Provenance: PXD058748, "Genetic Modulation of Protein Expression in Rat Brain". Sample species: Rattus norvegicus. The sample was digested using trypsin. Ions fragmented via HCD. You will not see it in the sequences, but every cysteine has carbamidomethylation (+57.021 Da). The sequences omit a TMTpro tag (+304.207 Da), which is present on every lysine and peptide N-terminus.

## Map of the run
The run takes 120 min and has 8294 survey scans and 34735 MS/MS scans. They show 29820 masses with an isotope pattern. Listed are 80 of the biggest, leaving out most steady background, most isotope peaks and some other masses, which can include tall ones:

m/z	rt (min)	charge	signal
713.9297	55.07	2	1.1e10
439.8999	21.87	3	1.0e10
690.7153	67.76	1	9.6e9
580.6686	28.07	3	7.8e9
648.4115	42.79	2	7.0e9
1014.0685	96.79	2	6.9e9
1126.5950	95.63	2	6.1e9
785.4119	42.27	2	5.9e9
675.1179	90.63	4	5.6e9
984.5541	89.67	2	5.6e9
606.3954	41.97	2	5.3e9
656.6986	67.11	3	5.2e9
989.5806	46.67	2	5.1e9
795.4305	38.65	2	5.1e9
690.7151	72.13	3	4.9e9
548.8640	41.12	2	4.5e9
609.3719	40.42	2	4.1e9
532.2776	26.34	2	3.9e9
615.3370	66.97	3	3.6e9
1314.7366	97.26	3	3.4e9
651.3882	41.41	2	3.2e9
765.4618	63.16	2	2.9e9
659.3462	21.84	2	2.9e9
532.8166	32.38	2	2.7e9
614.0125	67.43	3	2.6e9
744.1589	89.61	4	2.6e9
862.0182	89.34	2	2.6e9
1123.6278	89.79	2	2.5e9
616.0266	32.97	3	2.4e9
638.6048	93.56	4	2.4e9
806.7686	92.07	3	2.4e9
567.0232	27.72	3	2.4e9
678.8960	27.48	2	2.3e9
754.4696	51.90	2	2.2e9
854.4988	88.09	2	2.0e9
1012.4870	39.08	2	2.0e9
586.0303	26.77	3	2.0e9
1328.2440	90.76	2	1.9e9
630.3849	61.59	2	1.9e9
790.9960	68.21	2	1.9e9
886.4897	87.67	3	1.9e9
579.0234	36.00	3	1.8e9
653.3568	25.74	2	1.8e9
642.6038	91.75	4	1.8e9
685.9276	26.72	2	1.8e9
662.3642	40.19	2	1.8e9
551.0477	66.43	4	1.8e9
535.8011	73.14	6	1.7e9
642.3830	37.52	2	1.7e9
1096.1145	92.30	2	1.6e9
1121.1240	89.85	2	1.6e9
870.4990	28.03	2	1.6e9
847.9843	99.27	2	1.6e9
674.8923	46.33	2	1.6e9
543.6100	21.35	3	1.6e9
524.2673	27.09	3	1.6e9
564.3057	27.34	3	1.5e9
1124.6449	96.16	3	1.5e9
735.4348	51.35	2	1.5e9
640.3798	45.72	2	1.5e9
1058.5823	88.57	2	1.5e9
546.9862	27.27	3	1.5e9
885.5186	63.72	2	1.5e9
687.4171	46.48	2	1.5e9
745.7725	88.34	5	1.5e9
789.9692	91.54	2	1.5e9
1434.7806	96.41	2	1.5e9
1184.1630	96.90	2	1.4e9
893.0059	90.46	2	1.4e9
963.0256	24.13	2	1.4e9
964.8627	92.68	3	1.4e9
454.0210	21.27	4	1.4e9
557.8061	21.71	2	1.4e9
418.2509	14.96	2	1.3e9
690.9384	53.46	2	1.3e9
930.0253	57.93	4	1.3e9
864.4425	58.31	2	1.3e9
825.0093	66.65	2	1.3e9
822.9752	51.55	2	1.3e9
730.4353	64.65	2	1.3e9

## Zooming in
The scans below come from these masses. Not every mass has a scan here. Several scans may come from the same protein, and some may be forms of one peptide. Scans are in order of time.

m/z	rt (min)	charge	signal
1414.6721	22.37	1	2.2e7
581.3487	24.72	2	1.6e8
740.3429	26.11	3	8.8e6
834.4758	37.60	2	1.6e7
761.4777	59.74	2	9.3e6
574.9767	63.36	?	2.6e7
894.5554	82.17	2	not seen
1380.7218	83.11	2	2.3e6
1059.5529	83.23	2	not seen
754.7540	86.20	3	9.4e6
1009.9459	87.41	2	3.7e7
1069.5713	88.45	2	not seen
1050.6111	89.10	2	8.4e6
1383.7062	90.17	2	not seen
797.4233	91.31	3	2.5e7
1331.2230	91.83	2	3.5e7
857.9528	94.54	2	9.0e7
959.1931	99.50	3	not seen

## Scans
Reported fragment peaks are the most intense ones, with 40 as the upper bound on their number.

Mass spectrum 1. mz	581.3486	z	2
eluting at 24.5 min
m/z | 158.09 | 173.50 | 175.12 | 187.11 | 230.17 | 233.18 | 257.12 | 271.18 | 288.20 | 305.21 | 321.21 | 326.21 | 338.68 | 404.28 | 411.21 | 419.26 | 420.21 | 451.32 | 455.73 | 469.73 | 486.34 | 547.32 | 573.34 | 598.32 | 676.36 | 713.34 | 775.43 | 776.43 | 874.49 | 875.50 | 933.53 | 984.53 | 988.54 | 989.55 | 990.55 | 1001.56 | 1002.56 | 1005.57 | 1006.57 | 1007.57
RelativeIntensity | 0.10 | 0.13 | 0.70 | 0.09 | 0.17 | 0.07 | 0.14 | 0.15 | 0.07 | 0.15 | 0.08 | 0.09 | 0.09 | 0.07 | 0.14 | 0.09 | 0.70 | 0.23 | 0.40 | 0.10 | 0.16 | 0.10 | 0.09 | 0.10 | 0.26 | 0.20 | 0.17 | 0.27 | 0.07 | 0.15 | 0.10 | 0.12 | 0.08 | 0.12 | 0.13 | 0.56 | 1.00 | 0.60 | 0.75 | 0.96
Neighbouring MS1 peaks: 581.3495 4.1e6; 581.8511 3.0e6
Labelled peaks:
| m/z | ion |
|---|---|
| 175.12 | y1 +R |
| 288.20 | y2 +L |
| 486.34 | y4 +VV |
| 419.26 | b1 +N |
| 547.32 | b2 +Q |
| 676.36 | b3 +E |
| 775.43 | b4 +V |
| 874.49 | b5 +V |
| 158.09 | y1-NH3 |
| 271.18 | y2-NH3 |
| 305.21 | tag ion |
Ranking:
* NQEVVLR - 0.98

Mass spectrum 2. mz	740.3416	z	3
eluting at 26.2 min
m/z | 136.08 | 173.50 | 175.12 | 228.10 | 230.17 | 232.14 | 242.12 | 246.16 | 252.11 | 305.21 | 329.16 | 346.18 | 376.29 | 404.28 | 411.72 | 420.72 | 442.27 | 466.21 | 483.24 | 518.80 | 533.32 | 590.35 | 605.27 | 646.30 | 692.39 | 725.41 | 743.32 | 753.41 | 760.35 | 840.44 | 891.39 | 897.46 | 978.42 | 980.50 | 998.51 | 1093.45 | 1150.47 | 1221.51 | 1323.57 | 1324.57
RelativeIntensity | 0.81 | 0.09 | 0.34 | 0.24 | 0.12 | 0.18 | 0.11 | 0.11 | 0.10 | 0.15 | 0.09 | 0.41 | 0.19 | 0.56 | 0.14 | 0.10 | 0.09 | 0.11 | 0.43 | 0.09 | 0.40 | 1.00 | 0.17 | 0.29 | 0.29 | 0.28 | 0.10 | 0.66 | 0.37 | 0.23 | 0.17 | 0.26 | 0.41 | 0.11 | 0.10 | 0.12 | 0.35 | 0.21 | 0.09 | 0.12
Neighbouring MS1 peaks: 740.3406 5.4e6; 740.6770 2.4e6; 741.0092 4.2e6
Labelled peaks:
| m/z | ion |
|---|---|
| 175.12 | y1 +R |
| 232.14 | y2 +G |
| 346.18 | y3 +N |
| 483.24 | y4 +H |
| 242.12 | y4++ |
| 646.30 | y5 +Y |
| 760.35 | y6 +N |
| 891.39 | y7 +M |
| 978.42 | y8 +S |
| 1093.45 | y9 +D |
| 1150.47 | y10 +G |
| 1221.51 | y11 +A |
| 404.28 | b1 +V |
| 533.32 | b2 +E |
| 590.35 | b3 +G |
| 753.41 | b4 +Y |
| 840.44 | b5 +S |
| 897.46 | b6 +G |
| 998.51 | b7 +T |
| 329.16 | y3-NH3 |
| 466.21 | y4-NH3 |
| 743.32 | y6-NH3 |
| 980.50 | b7-H2O |
| 376.29 | a1 |
| 725.41 | a4 |
| 252.11 | internal HN |
| 136.08 | imm(Y) |
| 305.21 | tag ion |
Ranking:
* VEGYSGTAGDSMNYHNGR - 0.99

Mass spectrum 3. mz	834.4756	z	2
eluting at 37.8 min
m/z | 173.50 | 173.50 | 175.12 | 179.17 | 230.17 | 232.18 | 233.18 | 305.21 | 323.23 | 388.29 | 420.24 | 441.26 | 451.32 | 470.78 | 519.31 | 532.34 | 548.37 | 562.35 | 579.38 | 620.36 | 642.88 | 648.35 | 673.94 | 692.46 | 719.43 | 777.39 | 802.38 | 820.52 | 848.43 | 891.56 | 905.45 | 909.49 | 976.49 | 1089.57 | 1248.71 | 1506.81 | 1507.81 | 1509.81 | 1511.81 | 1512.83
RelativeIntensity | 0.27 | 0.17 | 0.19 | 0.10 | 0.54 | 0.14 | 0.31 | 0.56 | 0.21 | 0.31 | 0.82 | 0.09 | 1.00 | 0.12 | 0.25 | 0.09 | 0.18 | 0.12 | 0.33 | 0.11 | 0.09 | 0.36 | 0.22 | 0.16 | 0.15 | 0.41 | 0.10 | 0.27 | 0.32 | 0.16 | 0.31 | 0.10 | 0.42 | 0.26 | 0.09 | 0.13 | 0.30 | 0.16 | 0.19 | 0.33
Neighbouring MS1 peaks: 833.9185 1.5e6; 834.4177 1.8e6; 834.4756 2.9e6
Labelled peaks:
| m/z | ion |
|---|---|
| 451.32 | y1 +K |
| 579.38 | y2 +Q |
| 692.46 | y3 +L |
| 820.52 | y5 +GA |
| 891.56 | y6 +A |
| 1248.71 | y9 +VEE |
| 420.24 | b1 +D |
| 519.31 | b2 +V |
| 648.35 | b3 +E |
| 777.39 | b4 +E |
| 848.43 | b5 +A |
| 905.45 | b6 +G |
| 976.49 | b7 +A |
| 1089.57 | b8 +L |
| 562.35 | y2-NH3 |
| 620.36 | a3 |
| 305.21 | tag ion |
Ranking:
* DVEEAGALQK - 0.99

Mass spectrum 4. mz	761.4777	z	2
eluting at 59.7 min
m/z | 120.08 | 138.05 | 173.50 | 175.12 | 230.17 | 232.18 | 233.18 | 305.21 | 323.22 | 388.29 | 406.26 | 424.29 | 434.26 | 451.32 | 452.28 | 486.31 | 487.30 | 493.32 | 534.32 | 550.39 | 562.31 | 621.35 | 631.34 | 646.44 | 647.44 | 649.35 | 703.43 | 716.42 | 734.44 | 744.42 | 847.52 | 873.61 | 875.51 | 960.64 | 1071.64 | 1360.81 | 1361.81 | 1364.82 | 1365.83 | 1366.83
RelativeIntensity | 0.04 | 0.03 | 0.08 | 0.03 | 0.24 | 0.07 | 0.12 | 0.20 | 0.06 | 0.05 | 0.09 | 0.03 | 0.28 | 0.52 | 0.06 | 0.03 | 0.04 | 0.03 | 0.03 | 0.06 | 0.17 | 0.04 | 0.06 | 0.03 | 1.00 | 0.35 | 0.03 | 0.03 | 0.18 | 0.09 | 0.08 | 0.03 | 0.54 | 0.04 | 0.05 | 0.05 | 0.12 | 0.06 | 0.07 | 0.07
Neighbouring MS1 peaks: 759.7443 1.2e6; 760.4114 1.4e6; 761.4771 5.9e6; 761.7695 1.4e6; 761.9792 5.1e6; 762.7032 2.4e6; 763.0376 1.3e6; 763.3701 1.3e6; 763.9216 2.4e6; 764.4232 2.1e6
Labelled peaks:
| m/z | ion |
|---|---|
| 451.32 | y1 +K |
| 550.39 | y2 +V |
| 647.44 | y3 +P |
| 873.61 | y5 +LL |
| 960.64 | y6 +S |
| 434.26 | b1 +E |
| 562.31 | b2 +Q |
| 649.35 | b3 +S |
| 875.51 | b5 +LL |
| 1071.64 | b7 +PV |
| 631.34 | b3-H2O |
| 744.42 | b4-H2O |
| 406.26 | a1 |
| 534.32 | a2 |
| 621.35 | a3 |
| 847.52 | a5 |
| 305.21 | tag ion |
Ranking:
* EQSLLPVK - 0.99

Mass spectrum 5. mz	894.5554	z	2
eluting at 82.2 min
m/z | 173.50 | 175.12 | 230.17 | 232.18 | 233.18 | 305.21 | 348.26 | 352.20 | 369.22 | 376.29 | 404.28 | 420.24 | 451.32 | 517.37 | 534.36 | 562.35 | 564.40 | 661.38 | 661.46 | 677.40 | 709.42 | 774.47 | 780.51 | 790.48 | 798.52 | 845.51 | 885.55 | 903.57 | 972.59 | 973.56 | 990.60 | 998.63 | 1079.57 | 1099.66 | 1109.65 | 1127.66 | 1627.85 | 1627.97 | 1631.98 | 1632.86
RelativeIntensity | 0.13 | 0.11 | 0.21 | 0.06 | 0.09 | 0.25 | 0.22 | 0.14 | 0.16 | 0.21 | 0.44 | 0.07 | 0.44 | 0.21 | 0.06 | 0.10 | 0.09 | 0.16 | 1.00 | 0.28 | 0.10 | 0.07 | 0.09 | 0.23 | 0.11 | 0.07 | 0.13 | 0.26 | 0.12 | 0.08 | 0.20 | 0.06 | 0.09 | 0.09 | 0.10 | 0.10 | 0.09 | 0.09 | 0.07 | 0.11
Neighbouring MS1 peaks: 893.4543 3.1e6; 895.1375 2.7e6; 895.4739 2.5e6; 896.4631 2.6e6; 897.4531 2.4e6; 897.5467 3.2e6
Labelled peaks:
| m/z | ion |
|---|---|
| 451.32 | y1 +K |
| 564.40 | y2 +I |
| 661.46 | y3 +P |
| 798.52 | y4 +H |
| 885.55 | y5 +S |
| 998.63 | y6 +L |
| 404.28 | b1 +V |
| 517.37 | b2 +I |
| 677.40 | b3 +C |
| 790.48 | b4 +I |
| 903.57 | b5 +L |
| 990.60 | b6 +S |
| 1127.66 | b7 +H |
| 780.51 | y4-H2O |
| 972.59 | b6-H2O |
| 1109.65 | b7-H2O |
| 376.29 | a1 |
| 1099.66 | a7 |
| 305.21 | tag ion |
Ranking:
* VICILSHPIK - 0.99

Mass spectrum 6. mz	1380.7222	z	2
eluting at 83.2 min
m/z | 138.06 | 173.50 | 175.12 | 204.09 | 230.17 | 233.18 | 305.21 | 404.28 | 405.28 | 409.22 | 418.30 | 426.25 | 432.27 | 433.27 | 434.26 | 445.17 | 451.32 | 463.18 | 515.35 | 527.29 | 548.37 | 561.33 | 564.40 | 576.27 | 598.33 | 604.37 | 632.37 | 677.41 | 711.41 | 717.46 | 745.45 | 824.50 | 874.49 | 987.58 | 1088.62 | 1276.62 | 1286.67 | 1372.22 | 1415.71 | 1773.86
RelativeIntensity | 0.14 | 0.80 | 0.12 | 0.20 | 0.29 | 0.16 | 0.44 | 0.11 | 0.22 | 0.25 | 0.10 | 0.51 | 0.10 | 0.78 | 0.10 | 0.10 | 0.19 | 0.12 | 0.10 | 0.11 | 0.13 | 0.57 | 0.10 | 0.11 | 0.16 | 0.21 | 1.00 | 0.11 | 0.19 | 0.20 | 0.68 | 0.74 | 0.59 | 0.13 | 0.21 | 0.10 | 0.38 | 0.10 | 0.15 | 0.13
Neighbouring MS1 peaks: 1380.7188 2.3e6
Labelled peaks:
| m/z | ion |
|---|---|
| 175.12 | y1 +R |
| 426.25 | y4 +PGP |
| 527.29 | y5 +T |
| 598.33 | y6 +A |
| 711.41 | y7 +I |
| 824.50 | y8 +I |
| 1286.67 | y12 |
| 1415.71 | y13 +E |
| 1773.86 | y16 +TQE |
| 433.27 | b1 +Q |
| 561.33 | b2 +Q |
| 632.37 | b3 +A |
| 745.45 | b4 +I |
| 874.49 | b5 +E |
| 987.58 | b6 +L |
| 1088.62 | b7 +T |
| 409.22 | y4-NH3 |
| 405.28 | a1 |
| 604.37 | a3 |
| 717.46 | a4 |
| 1372.22 | prec-NH3++ |
| 463.18 | internal PYSD |
| 576.27 | internal PYSDI |
| 305.21 | tag ion |
Ranking:
* QQAIELTQEEPYSDIIATPGPR - 0.99

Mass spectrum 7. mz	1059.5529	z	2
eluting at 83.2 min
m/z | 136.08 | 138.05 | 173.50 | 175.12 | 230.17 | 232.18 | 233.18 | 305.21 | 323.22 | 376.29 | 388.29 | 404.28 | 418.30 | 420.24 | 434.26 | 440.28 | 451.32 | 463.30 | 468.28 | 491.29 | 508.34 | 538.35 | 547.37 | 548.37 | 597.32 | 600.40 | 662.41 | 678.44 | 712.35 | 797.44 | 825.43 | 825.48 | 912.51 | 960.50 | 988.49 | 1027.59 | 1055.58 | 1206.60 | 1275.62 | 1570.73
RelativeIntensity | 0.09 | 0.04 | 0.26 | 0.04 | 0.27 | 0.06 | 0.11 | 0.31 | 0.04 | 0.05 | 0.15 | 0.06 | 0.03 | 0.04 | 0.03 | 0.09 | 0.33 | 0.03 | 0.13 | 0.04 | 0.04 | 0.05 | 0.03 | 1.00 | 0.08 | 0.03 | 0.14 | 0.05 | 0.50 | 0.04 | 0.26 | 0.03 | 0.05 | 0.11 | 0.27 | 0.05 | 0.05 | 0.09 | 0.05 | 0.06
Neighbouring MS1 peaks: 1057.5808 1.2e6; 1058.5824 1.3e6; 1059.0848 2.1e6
Labelled peaks:
| m/z | ion |
|---|---|
| 451.32 | y1 +K |
| 548.37 | y2 +P |
| 662.41 | y3 +N |
| 825.48 | y4 +Y |
| 912.51 | y5 +S |
| 468.28 | b1 +Y |
| 597.32 | b2 +E |
| 712.35 | b3 +D |
| 825.43 | b4 +L |
| 988.49 | b5 +Y |
| 1206.60 | b7 +AF |
| 1570.73 | b10 +SYN |
| 1275.62 | b8-H2O |
| 440.28 | a1 |
| 797.44 | a4 |
| 960.50 | a5 |
| 136.08 | imm(Y) |
| 305.21 | tag ion |
Ranking:
* YEDLYAFSYNPK - 0.99

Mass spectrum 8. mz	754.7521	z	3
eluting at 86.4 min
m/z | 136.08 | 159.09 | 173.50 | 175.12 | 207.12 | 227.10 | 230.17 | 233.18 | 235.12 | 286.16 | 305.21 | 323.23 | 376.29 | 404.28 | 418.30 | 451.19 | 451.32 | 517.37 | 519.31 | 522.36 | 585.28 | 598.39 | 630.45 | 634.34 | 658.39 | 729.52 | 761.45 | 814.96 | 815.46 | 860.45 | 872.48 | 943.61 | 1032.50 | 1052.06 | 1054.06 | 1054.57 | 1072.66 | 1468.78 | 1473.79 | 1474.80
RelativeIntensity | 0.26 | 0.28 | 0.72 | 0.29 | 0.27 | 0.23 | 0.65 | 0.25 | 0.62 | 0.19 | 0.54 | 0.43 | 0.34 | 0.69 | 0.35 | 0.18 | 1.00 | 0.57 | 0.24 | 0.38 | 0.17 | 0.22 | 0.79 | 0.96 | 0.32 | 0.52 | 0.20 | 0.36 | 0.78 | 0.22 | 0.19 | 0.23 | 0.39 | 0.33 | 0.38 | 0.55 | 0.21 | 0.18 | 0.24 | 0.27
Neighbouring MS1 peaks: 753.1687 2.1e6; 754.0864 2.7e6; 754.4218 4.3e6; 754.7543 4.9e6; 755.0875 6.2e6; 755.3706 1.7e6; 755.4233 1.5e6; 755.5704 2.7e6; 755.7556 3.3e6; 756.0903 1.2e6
Labelled peaks:
| m/z | ion |
|---|---|
| 451.32 | y1 +K |
| 598.39 | y2 +F |
| 761.45 | y3 +Y |
| 814.96 | y10++ |
| 872.48 | y11++ +D |
| 404.28 | b1 +V |
| 519.31 | b2 +D |
| 634.34 | b3 +D |
| 376.29 | a1 |
| 136.08 | imm(Y) |
| 159.09 | imm(W) |
| 305.21 | tag ion |
Ranking:
* VDDVRPEVTWYFK - 0.99

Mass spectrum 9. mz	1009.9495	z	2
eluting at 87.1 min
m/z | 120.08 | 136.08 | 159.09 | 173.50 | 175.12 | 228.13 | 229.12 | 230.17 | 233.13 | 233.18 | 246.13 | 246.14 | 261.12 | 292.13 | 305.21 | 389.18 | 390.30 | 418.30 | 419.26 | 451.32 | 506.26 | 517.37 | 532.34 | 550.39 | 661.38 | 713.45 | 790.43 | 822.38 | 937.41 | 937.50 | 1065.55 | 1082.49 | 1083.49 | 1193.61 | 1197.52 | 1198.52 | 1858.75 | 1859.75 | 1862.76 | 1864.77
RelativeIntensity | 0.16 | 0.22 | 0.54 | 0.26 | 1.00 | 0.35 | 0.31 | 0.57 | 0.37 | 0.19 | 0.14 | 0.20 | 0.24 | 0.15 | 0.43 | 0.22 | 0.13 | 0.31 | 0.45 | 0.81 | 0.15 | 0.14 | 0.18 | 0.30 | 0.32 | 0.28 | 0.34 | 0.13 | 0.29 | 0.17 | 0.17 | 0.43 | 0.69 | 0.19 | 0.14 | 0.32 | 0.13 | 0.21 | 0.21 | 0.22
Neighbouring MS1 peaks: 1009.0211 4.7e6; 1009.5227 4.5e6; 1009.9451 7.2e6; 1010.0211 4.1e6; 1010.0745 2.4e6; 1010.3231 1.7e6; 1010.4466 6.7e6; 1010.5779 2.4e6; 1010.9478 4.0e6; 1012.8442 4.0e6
Labelled peaks:
| m/z | ion |
|---|---|
| 175.12 | y1 +R |
| 1082.49 | y7 |
| 1197.52 | y8 +D |
| 822.38 | b5 |
| 937.41 | b6 +D |
| 120.08 | imm(F) |
| 159.09 | imm(W) |
| 305.21 | tag ion |
Ranking:
* GESEDDFWWCIDR - 0.90

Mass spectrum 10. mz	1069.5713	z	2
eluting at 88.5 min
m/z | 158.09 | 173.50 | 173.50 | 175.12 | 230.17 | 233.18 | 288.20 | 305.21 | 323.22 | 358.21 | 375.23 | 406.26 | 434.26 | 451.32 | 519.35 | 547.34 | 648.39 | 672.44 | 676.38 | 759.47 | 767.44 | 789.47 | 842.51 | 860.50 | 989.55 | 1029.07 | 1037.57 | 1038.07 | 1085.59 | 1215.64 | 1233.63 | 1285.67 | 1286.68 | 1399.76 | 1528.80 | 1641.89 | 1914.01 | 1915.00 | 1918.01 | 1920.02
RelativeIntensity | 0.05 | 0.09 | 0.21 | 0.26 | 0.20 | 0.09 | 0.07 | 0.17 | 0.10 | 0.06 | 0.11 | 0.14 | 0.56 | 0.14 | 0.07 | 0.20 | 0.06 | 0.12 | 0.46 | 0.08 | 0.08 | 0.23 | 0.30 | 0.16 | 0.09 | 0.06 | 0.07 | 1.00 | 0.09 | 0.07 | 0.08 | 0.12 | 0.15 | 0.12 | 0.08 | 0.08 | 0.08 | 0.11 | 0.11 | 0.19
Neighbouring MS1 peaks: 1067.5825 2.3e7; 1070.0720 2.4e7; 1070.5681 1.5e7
Labelled peaks:
| m/z | ion |
|---|---|
| 175.12 | y1 +R |
| 288.20 | y2 +L |
| 375.23 | y3 +S |
| 672.44 | y6 +ALI |
| 759.47 | y7 +S |
| 434.26 | b1 +E |
| 547.34 | b2 +I |
| 676.38 | b3 +E |
| 789.47 | b4 +I |
| 860.50 | b5 +A |
| 989.55 | b6 +E |
| 158.09 | y1-NH3 |
| 358.21 | y3-NH3 |
| 842.51 | y8-CH4SO |
| 1085.59 | y10-CH4SO |
| 1285.67 | y12-CH4SO |
| 406.26 | a1 |
| 519.35 | a2 |
| 648.39 | a3 |
| 1037.57 | prec-CH4SO++ |
| 305.21 | tag ion |
| 1286.68 | y12-CH4SO iso1 |
Ranking:
* EIEIAEQDM[+15.9949]SALISLR - 0.99

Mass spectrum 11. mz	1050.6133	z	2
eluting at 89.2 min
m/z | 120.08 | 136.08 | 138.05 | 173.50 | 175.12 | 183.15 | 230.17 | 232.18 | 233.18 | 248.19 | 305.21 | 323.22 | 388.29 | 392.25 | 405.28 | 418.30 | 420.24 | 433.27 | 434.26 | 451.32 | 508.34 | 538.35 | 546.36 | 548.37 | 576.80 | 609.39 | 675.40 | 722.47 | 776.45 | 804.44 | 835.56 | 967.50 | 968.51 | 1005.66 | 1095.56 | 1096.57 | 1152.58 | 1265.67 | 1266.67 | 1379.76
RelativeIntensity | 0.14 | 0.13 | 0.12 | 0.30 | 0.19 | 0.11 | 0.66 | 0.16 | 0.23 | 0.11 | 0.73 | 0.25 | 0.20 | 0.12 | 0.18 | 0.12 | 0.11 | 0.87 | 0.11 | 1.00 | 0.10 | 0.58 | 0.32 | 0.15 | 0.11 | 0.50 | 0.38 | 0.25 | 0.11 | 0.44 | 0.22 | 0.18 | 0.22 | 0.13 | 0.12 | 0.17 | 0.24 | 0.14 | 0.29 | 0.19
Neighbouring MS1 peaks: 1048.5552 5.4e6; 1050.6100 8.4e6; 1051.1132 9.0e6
Labelled peaks:
| m/z | ion |
|---|---|
| 451.32 | y1 +K |
| 538.35 | y2 +S |
| 609.39 | y3 +A |
| 722.47 | y4 +L |
| 835.56 | y5 +L |
| 1005.66 | y7 +GI |
| 433.27 | b1 +Q |
| 546.36 | b2 +L |
| 675.40 | b3 +E |
| 804.44 | b4 +E |
| 967.50 | b5 +Y |
| 1095.56 | b6 +Q |
| 1152.58 | b7 +G |
| 1265.67 | b8 +I |
| 405.28 | a1 |
| 776.45 | a4 |
| 136.08 | imm(Y) |
| 305.21 | tag ion |
Ranking:
* QLEEYQGILLASK - 0.99

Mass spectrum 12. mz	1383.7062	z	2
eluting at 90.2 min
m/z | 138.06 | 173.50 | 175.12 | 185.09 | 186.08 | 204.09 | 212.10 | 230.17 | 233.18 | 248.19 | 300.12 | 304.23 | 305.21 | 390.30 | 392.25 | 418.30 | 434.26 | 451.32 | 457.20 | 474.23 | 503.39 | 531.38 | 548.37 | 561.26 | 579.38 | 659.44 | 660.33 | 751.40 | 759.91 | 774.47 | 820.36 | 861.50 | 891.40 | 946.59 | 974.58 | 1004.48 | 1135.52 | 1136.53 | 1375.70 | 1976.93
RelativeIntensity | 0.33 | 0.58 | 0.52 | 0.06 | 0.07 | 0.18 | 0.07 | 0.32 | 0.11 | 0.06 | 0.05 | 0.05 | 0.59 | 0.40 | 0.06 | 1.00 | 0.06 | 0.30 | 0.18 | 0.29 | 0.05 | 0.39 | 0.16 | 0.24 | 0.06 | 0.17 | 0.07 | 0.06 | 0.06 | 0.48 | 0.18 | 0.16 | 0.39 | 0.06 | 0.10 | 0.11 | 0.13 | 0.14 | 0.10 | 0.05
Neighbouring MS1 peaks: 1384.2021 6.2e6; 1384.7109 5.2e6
Labelled peaks:
| m/z | ion |
|---|---|
| 175.12 | y1 +R |
| 474.23 | y4 +PSD |
| 561.26 | y5 +S |
| 660.33 | y6 +V |
| 820.36 | y7 +C |
| 891.40 | y8 +A |
| 1004.48 | y9 +I |
| 1135.52 | y10 +M |
| 418.30 | b1 +L |
| 531.38 | b2 +L |
| 659.44 | b3 +Q |
| 774.47 | b4 +D |
| 861.50 | b5 +S |
| 974.58 | b6 +L |
| 457.20 | y4-NH3 |
| 390.30 | a1 |
| 503.39 | a2 |
| 946.59 | a6 |
| 185.09 | internal SP |
| 300.12 | internal PSD |
| 305.21 | tag ion |
| 1136.53 | y10 iso1 |
Ranking:
* LLQDSLGGNSQTIMIACVSPSDR - 0.99

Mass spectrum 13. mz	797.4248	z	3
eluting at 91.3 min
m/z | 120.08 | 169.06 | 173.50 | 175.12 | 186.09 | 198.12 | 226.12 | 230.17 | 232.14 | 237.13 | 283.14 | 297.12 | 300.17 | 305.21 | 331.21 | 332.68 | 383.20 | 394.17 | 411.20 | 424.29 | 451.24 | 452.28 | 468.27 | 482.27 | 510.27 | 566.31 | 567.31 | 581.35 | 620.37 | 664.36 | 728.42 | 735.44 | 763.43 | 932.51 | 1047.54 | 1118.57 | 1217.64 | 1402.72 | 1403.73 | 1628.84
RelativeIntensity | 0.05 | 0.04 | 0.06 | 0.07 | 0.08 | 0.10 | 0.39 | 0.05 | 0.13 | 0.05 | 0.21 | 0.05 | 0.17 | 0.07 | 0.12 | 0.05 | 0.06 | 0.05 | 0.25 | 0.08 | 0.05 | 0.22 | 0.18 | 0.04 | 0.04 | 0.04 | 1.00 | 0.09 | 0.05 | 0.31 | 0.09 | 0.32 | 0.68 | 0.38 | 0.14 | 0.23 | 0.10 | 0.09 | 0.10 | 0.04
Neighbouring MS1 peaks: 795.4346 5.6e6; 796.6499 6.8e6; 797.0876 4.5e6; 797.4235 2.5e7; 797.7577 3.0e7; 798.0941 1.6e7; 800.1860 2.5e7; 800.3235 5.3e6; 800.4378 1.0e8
Labelled peaks:
| m/z | ion |
|---|---|
| 175.12 | y1 +R |
| 232.14 | y2 +G |
| 331.21 | y3 +V |
| 468.27 | y4 +H |
| 581.35 | y5 +L |
| 728.42 | y6 +F |
| 932.51 | y8 +GF |
| 1047.54 | y9 +D |
| 1118.57 | y10 +A |
| 1217.64 | y11 +V |
| 1402.72 | y13 +GQ |
| 452.28 | b1 +F |
| 567.31 | b2 +D |
| 664.36 | b3 +P |
| 763.43 | b4 +V |
| 451.24 | y4-NH3 |
| 424.29 | a1 |
| 735.44 | a4 |
| 186.09 | internal QG |
| 198.12 | internal PQ-CO |
| 226.12 | internal PQ |
| 237.13 | internal HV |
| 283.14 | internal PQG |
| 411.20 | internal PQGQ |
| 510.27 | internal PQGQV |
| 120.08 | imm(F) |
| 305.21 | tag ion |
| 1403.73 | y13 iso1 |
Ranking:
* FDPVPQGQVADGFFLHVGR - 0.99

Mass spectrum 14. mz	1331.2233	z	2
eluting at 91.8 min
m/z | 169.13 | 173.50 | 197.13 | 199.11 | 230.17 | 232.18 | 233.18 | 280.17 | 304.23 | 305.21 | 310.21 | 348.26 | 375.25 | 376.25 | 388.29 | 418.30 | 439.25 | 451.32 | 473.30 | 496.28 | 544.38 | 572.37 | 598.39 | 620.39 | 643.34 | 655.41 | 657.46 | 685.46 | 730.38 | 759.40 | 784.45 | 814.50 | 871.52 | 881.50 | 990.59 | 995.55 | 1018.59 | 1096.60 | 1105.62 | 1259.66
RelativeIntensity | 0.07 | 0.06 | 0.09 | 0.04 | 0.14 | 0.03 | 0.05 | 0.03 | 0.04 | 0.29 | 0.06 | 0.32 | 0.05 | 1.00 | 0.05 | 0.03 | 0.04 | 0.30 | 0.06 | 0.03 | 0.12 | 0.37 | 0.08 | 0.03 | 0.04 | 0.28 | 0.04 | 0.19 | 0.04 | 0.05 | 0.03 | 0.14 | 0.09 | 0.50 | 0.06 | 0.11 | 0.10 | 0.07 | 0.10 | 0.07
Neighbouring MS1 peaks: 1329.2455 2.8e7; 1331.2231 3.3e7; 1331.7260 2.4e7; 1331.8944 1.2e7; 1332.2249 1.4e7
Labelled peaks:
| m/z | ion |
|---|---|
| 451.32 | y1 +K |
| 598.39 | y2 +F |
| 655.41 | y3 +G |
| 784.45 | y4 +E |
| 881.50 | y5 +P |
| 995.55 | y6 +N |
| 1096.60 | y7 +T |
| 1259.66 | y8 +Y |
| 376.25 | b1 +A |
| 473.30 | b2 +P |
| 572.37 | b3 +V |
| 685.46 | b4 +I |
| 814.50 | b5 +E |
| 871.52 | b6 +G |
| 1018.59 | b7 +F |
| 1105.62 | b8 +S |
| 348.26 | a1 |
| 544.38 | a3 |
| 657.46 | a4 |
| 990.59 | a7 |
| 169.13 | internal PV-CO |
| 197.13 | internal PV |
| 199.11 | internal PT |
| 310.21 | internal PVI |
| 439.25 | internal PVIE |
| 496.28 | internal PVIEG |
| 643.34 | internal PVIEGF |
| 305.21 | tag ion |
Ranking:
* APVIEGFSPTVYTNPEGFK - 0.99

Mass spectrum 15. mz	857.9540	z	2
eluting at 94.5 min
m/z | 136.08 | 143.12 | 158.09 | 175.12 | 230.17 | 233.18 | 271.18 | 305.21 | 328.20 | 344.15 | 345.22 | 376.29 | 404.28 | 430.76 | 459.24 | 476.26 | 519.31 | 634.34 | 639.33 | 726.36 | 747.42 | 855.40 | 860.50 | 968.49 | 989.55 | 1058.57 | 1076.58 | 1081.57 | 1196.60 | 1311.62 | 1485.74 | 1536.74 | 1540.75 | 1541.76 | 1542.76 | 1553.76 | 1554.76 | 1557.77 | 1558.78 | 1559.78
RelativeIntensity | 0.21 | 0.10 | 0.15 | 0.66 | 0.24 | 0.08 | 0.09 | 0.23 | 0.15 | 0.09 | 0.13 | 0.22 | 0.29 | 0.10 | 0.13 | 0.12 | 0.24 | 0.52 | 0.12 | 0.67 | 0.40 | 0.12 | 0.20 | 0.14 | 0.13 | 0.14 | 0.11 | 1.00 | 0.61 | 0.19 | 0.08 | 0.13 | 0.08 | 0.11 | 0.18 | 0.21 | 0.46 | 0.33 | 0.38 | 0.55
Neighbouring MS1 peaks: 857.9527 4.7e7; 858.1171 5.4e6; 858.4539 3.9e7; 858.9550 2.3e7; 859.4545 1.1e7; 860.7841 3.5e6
Labelled peaks:
| m/z | ion |
|---|---|
| 175.12 | y1 +R |
| 345.22 | y3 +GI |
| 476.26 | y4 +M |
| 639.33 | y5 +Y |
| 726.36 | y6 +S |
| 855.40 | y7 +E |
| 968.49 | y8 +L |
| 1081.57 | y9 +L |
| 1196.60 | y10 +D |
| 1311.62 | y11 +D |
| 404.28 | b1 +V |
| 519.31 | b2 +D |
| 634.34 | b3 +D |
| 747.42 | b4 +L |
| 860.50 | b5 +L |
| 989.55 | b6 +E |
| 1076.58 | b7 +S |
| 158.09 | y1-NH3 |
| 271.18 | y2-NH3 |
| 328.20 | y3-NH3 |
| 459.24 | y4-NH3 |
| 1058.57 | b7-H2O |
| 376.29 | a1 |
| 344.15 | internal DDL |
| 136.08 | imm(Y) |
| 305.21 | tag ion |
Ranking:
* VDDLLESYMGIR - 0.99

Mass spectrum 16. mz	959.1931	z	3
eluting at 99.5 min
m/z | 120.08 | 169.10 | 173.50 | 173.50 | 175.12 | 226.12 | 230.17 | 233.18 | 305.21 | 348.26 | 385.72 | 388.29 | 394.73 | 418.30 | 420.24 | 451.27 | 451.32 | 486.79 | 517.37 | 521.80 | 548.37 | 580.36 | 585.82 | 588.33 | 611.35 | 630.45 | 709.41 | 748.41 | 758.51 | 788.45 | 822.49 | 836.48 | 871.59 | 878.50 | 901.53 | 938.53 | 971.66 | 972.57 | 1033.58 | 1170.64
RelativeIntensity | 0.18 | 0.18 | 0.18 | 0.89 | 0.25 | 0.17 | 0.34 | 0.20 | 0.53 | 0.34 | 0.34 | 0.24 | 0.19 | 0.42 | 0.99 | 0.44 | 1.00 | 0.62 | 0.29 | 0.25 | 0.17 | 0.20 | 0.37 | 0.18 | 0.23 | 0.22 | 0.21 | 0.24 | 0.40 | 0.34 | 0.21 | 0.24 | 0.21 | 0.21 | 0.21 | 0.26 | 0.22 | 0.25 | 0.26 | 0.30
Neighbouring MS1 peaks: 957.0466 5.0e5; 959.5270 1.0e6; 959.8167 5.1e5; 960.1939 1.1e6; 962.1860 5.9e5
Labelled peaks:
| m/z | ion |
|---|---|
| 451.32 | y1 +K |
| 580.36 | y2 +E |
| 709.41 | y3 +E |
| 822.49 | y4 +L |
| 420.24 | b1 +D |
| 588.33 | b3 +PA |
| 788.45 | b5 +SL |
| 901.53 | b6 +L |
| 972.57 | b7 +A |
| 1033.58 | y6-CH4SO |
| 1170.64 | b9-H2O |
| 305.21 | tag ion |
Ranking:
* DPASLLASELVQLHM[+15.9949]QLEEK - 0.90

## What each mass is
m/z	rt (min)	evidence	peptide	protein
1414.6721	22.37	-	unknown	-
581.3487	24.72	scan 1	NQEVVLR	Kif21a
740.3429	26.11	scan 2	VEGYSGTAGDSMNYHNGR	Tnc
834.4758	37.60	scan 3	DVEEAGALQK	Chm
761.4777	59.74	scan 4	EQSLLPVK	Mtmr6
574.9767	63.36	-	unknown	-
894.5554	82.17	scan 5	VICILSHPIK	Gdi2
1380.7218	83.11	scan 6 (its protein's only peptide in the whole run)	QQAIELTQEEPYSDIIATPGPR	Rad21 (rests on one peptide)
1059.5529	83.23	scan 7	YEDLYAFSYNPK	Mtmr6
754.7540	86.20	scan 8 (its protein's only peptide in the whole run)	VDDVRPEVTWYFK	Ptgfrn (rests on one peptide)
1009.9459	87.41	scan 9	GESEDDFWWCIDR	Ahcyl1
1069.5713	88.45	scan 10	EIEIAEQDM[+15.9949]SALISLR	Ahcyl1
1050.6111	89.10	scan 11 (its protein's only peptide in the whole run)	QLEEYQGILLASK	Ssh2 (rests on one peptide)
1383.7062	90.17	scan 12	LLQDSLGGNSQTIMIACVSPSDR	Kif21a
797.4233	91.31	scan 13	FDPVPQGQVADGFFLHVGR	Camsap1
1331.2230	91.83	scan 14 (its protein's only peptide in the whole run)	APVIEGFSPTVYTNPEGFK	Higd2a (rests on one peptide)
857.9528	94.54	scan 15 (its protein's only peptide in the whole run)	VDDLLESYMGIR	Gipc1 (rests on one peptide)
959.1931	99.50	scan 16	DPASLLASELVQLHM[+15.9949]QLEEK	Camsap1

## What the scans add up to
- Scans 1 and 12: 2 peptides of Kinesin-like protein KIF21A (Kif21a, D3ZCG2). These scans cover residues 331-353 and 820-826 of its 1672 residues.
- Scans 4 and 7: 2 peptides of Phosphatidylinositol-3,5-bisphosphate 3-phosphatase MTMR6 (Mtmr6, A0A0G2JXT6). These scans cover residues 104-115 and 606-613 of its 655 residues.
- Scans 9 and 10: 2 peptides of S-adenosylhomocysteine hydrolase-like protein 1 (Ahcyl1, B5DFN2). These scans cover residues 72-87 and 155-167 of its 483 residues.
- Scans 13 and 16: 2 peptides of Calmodulin-regulated spectrin-associated protein 1 (Camsap1, D3Z8E6). These scans cover residues 707-725 and 886-905 of its 1604 residues.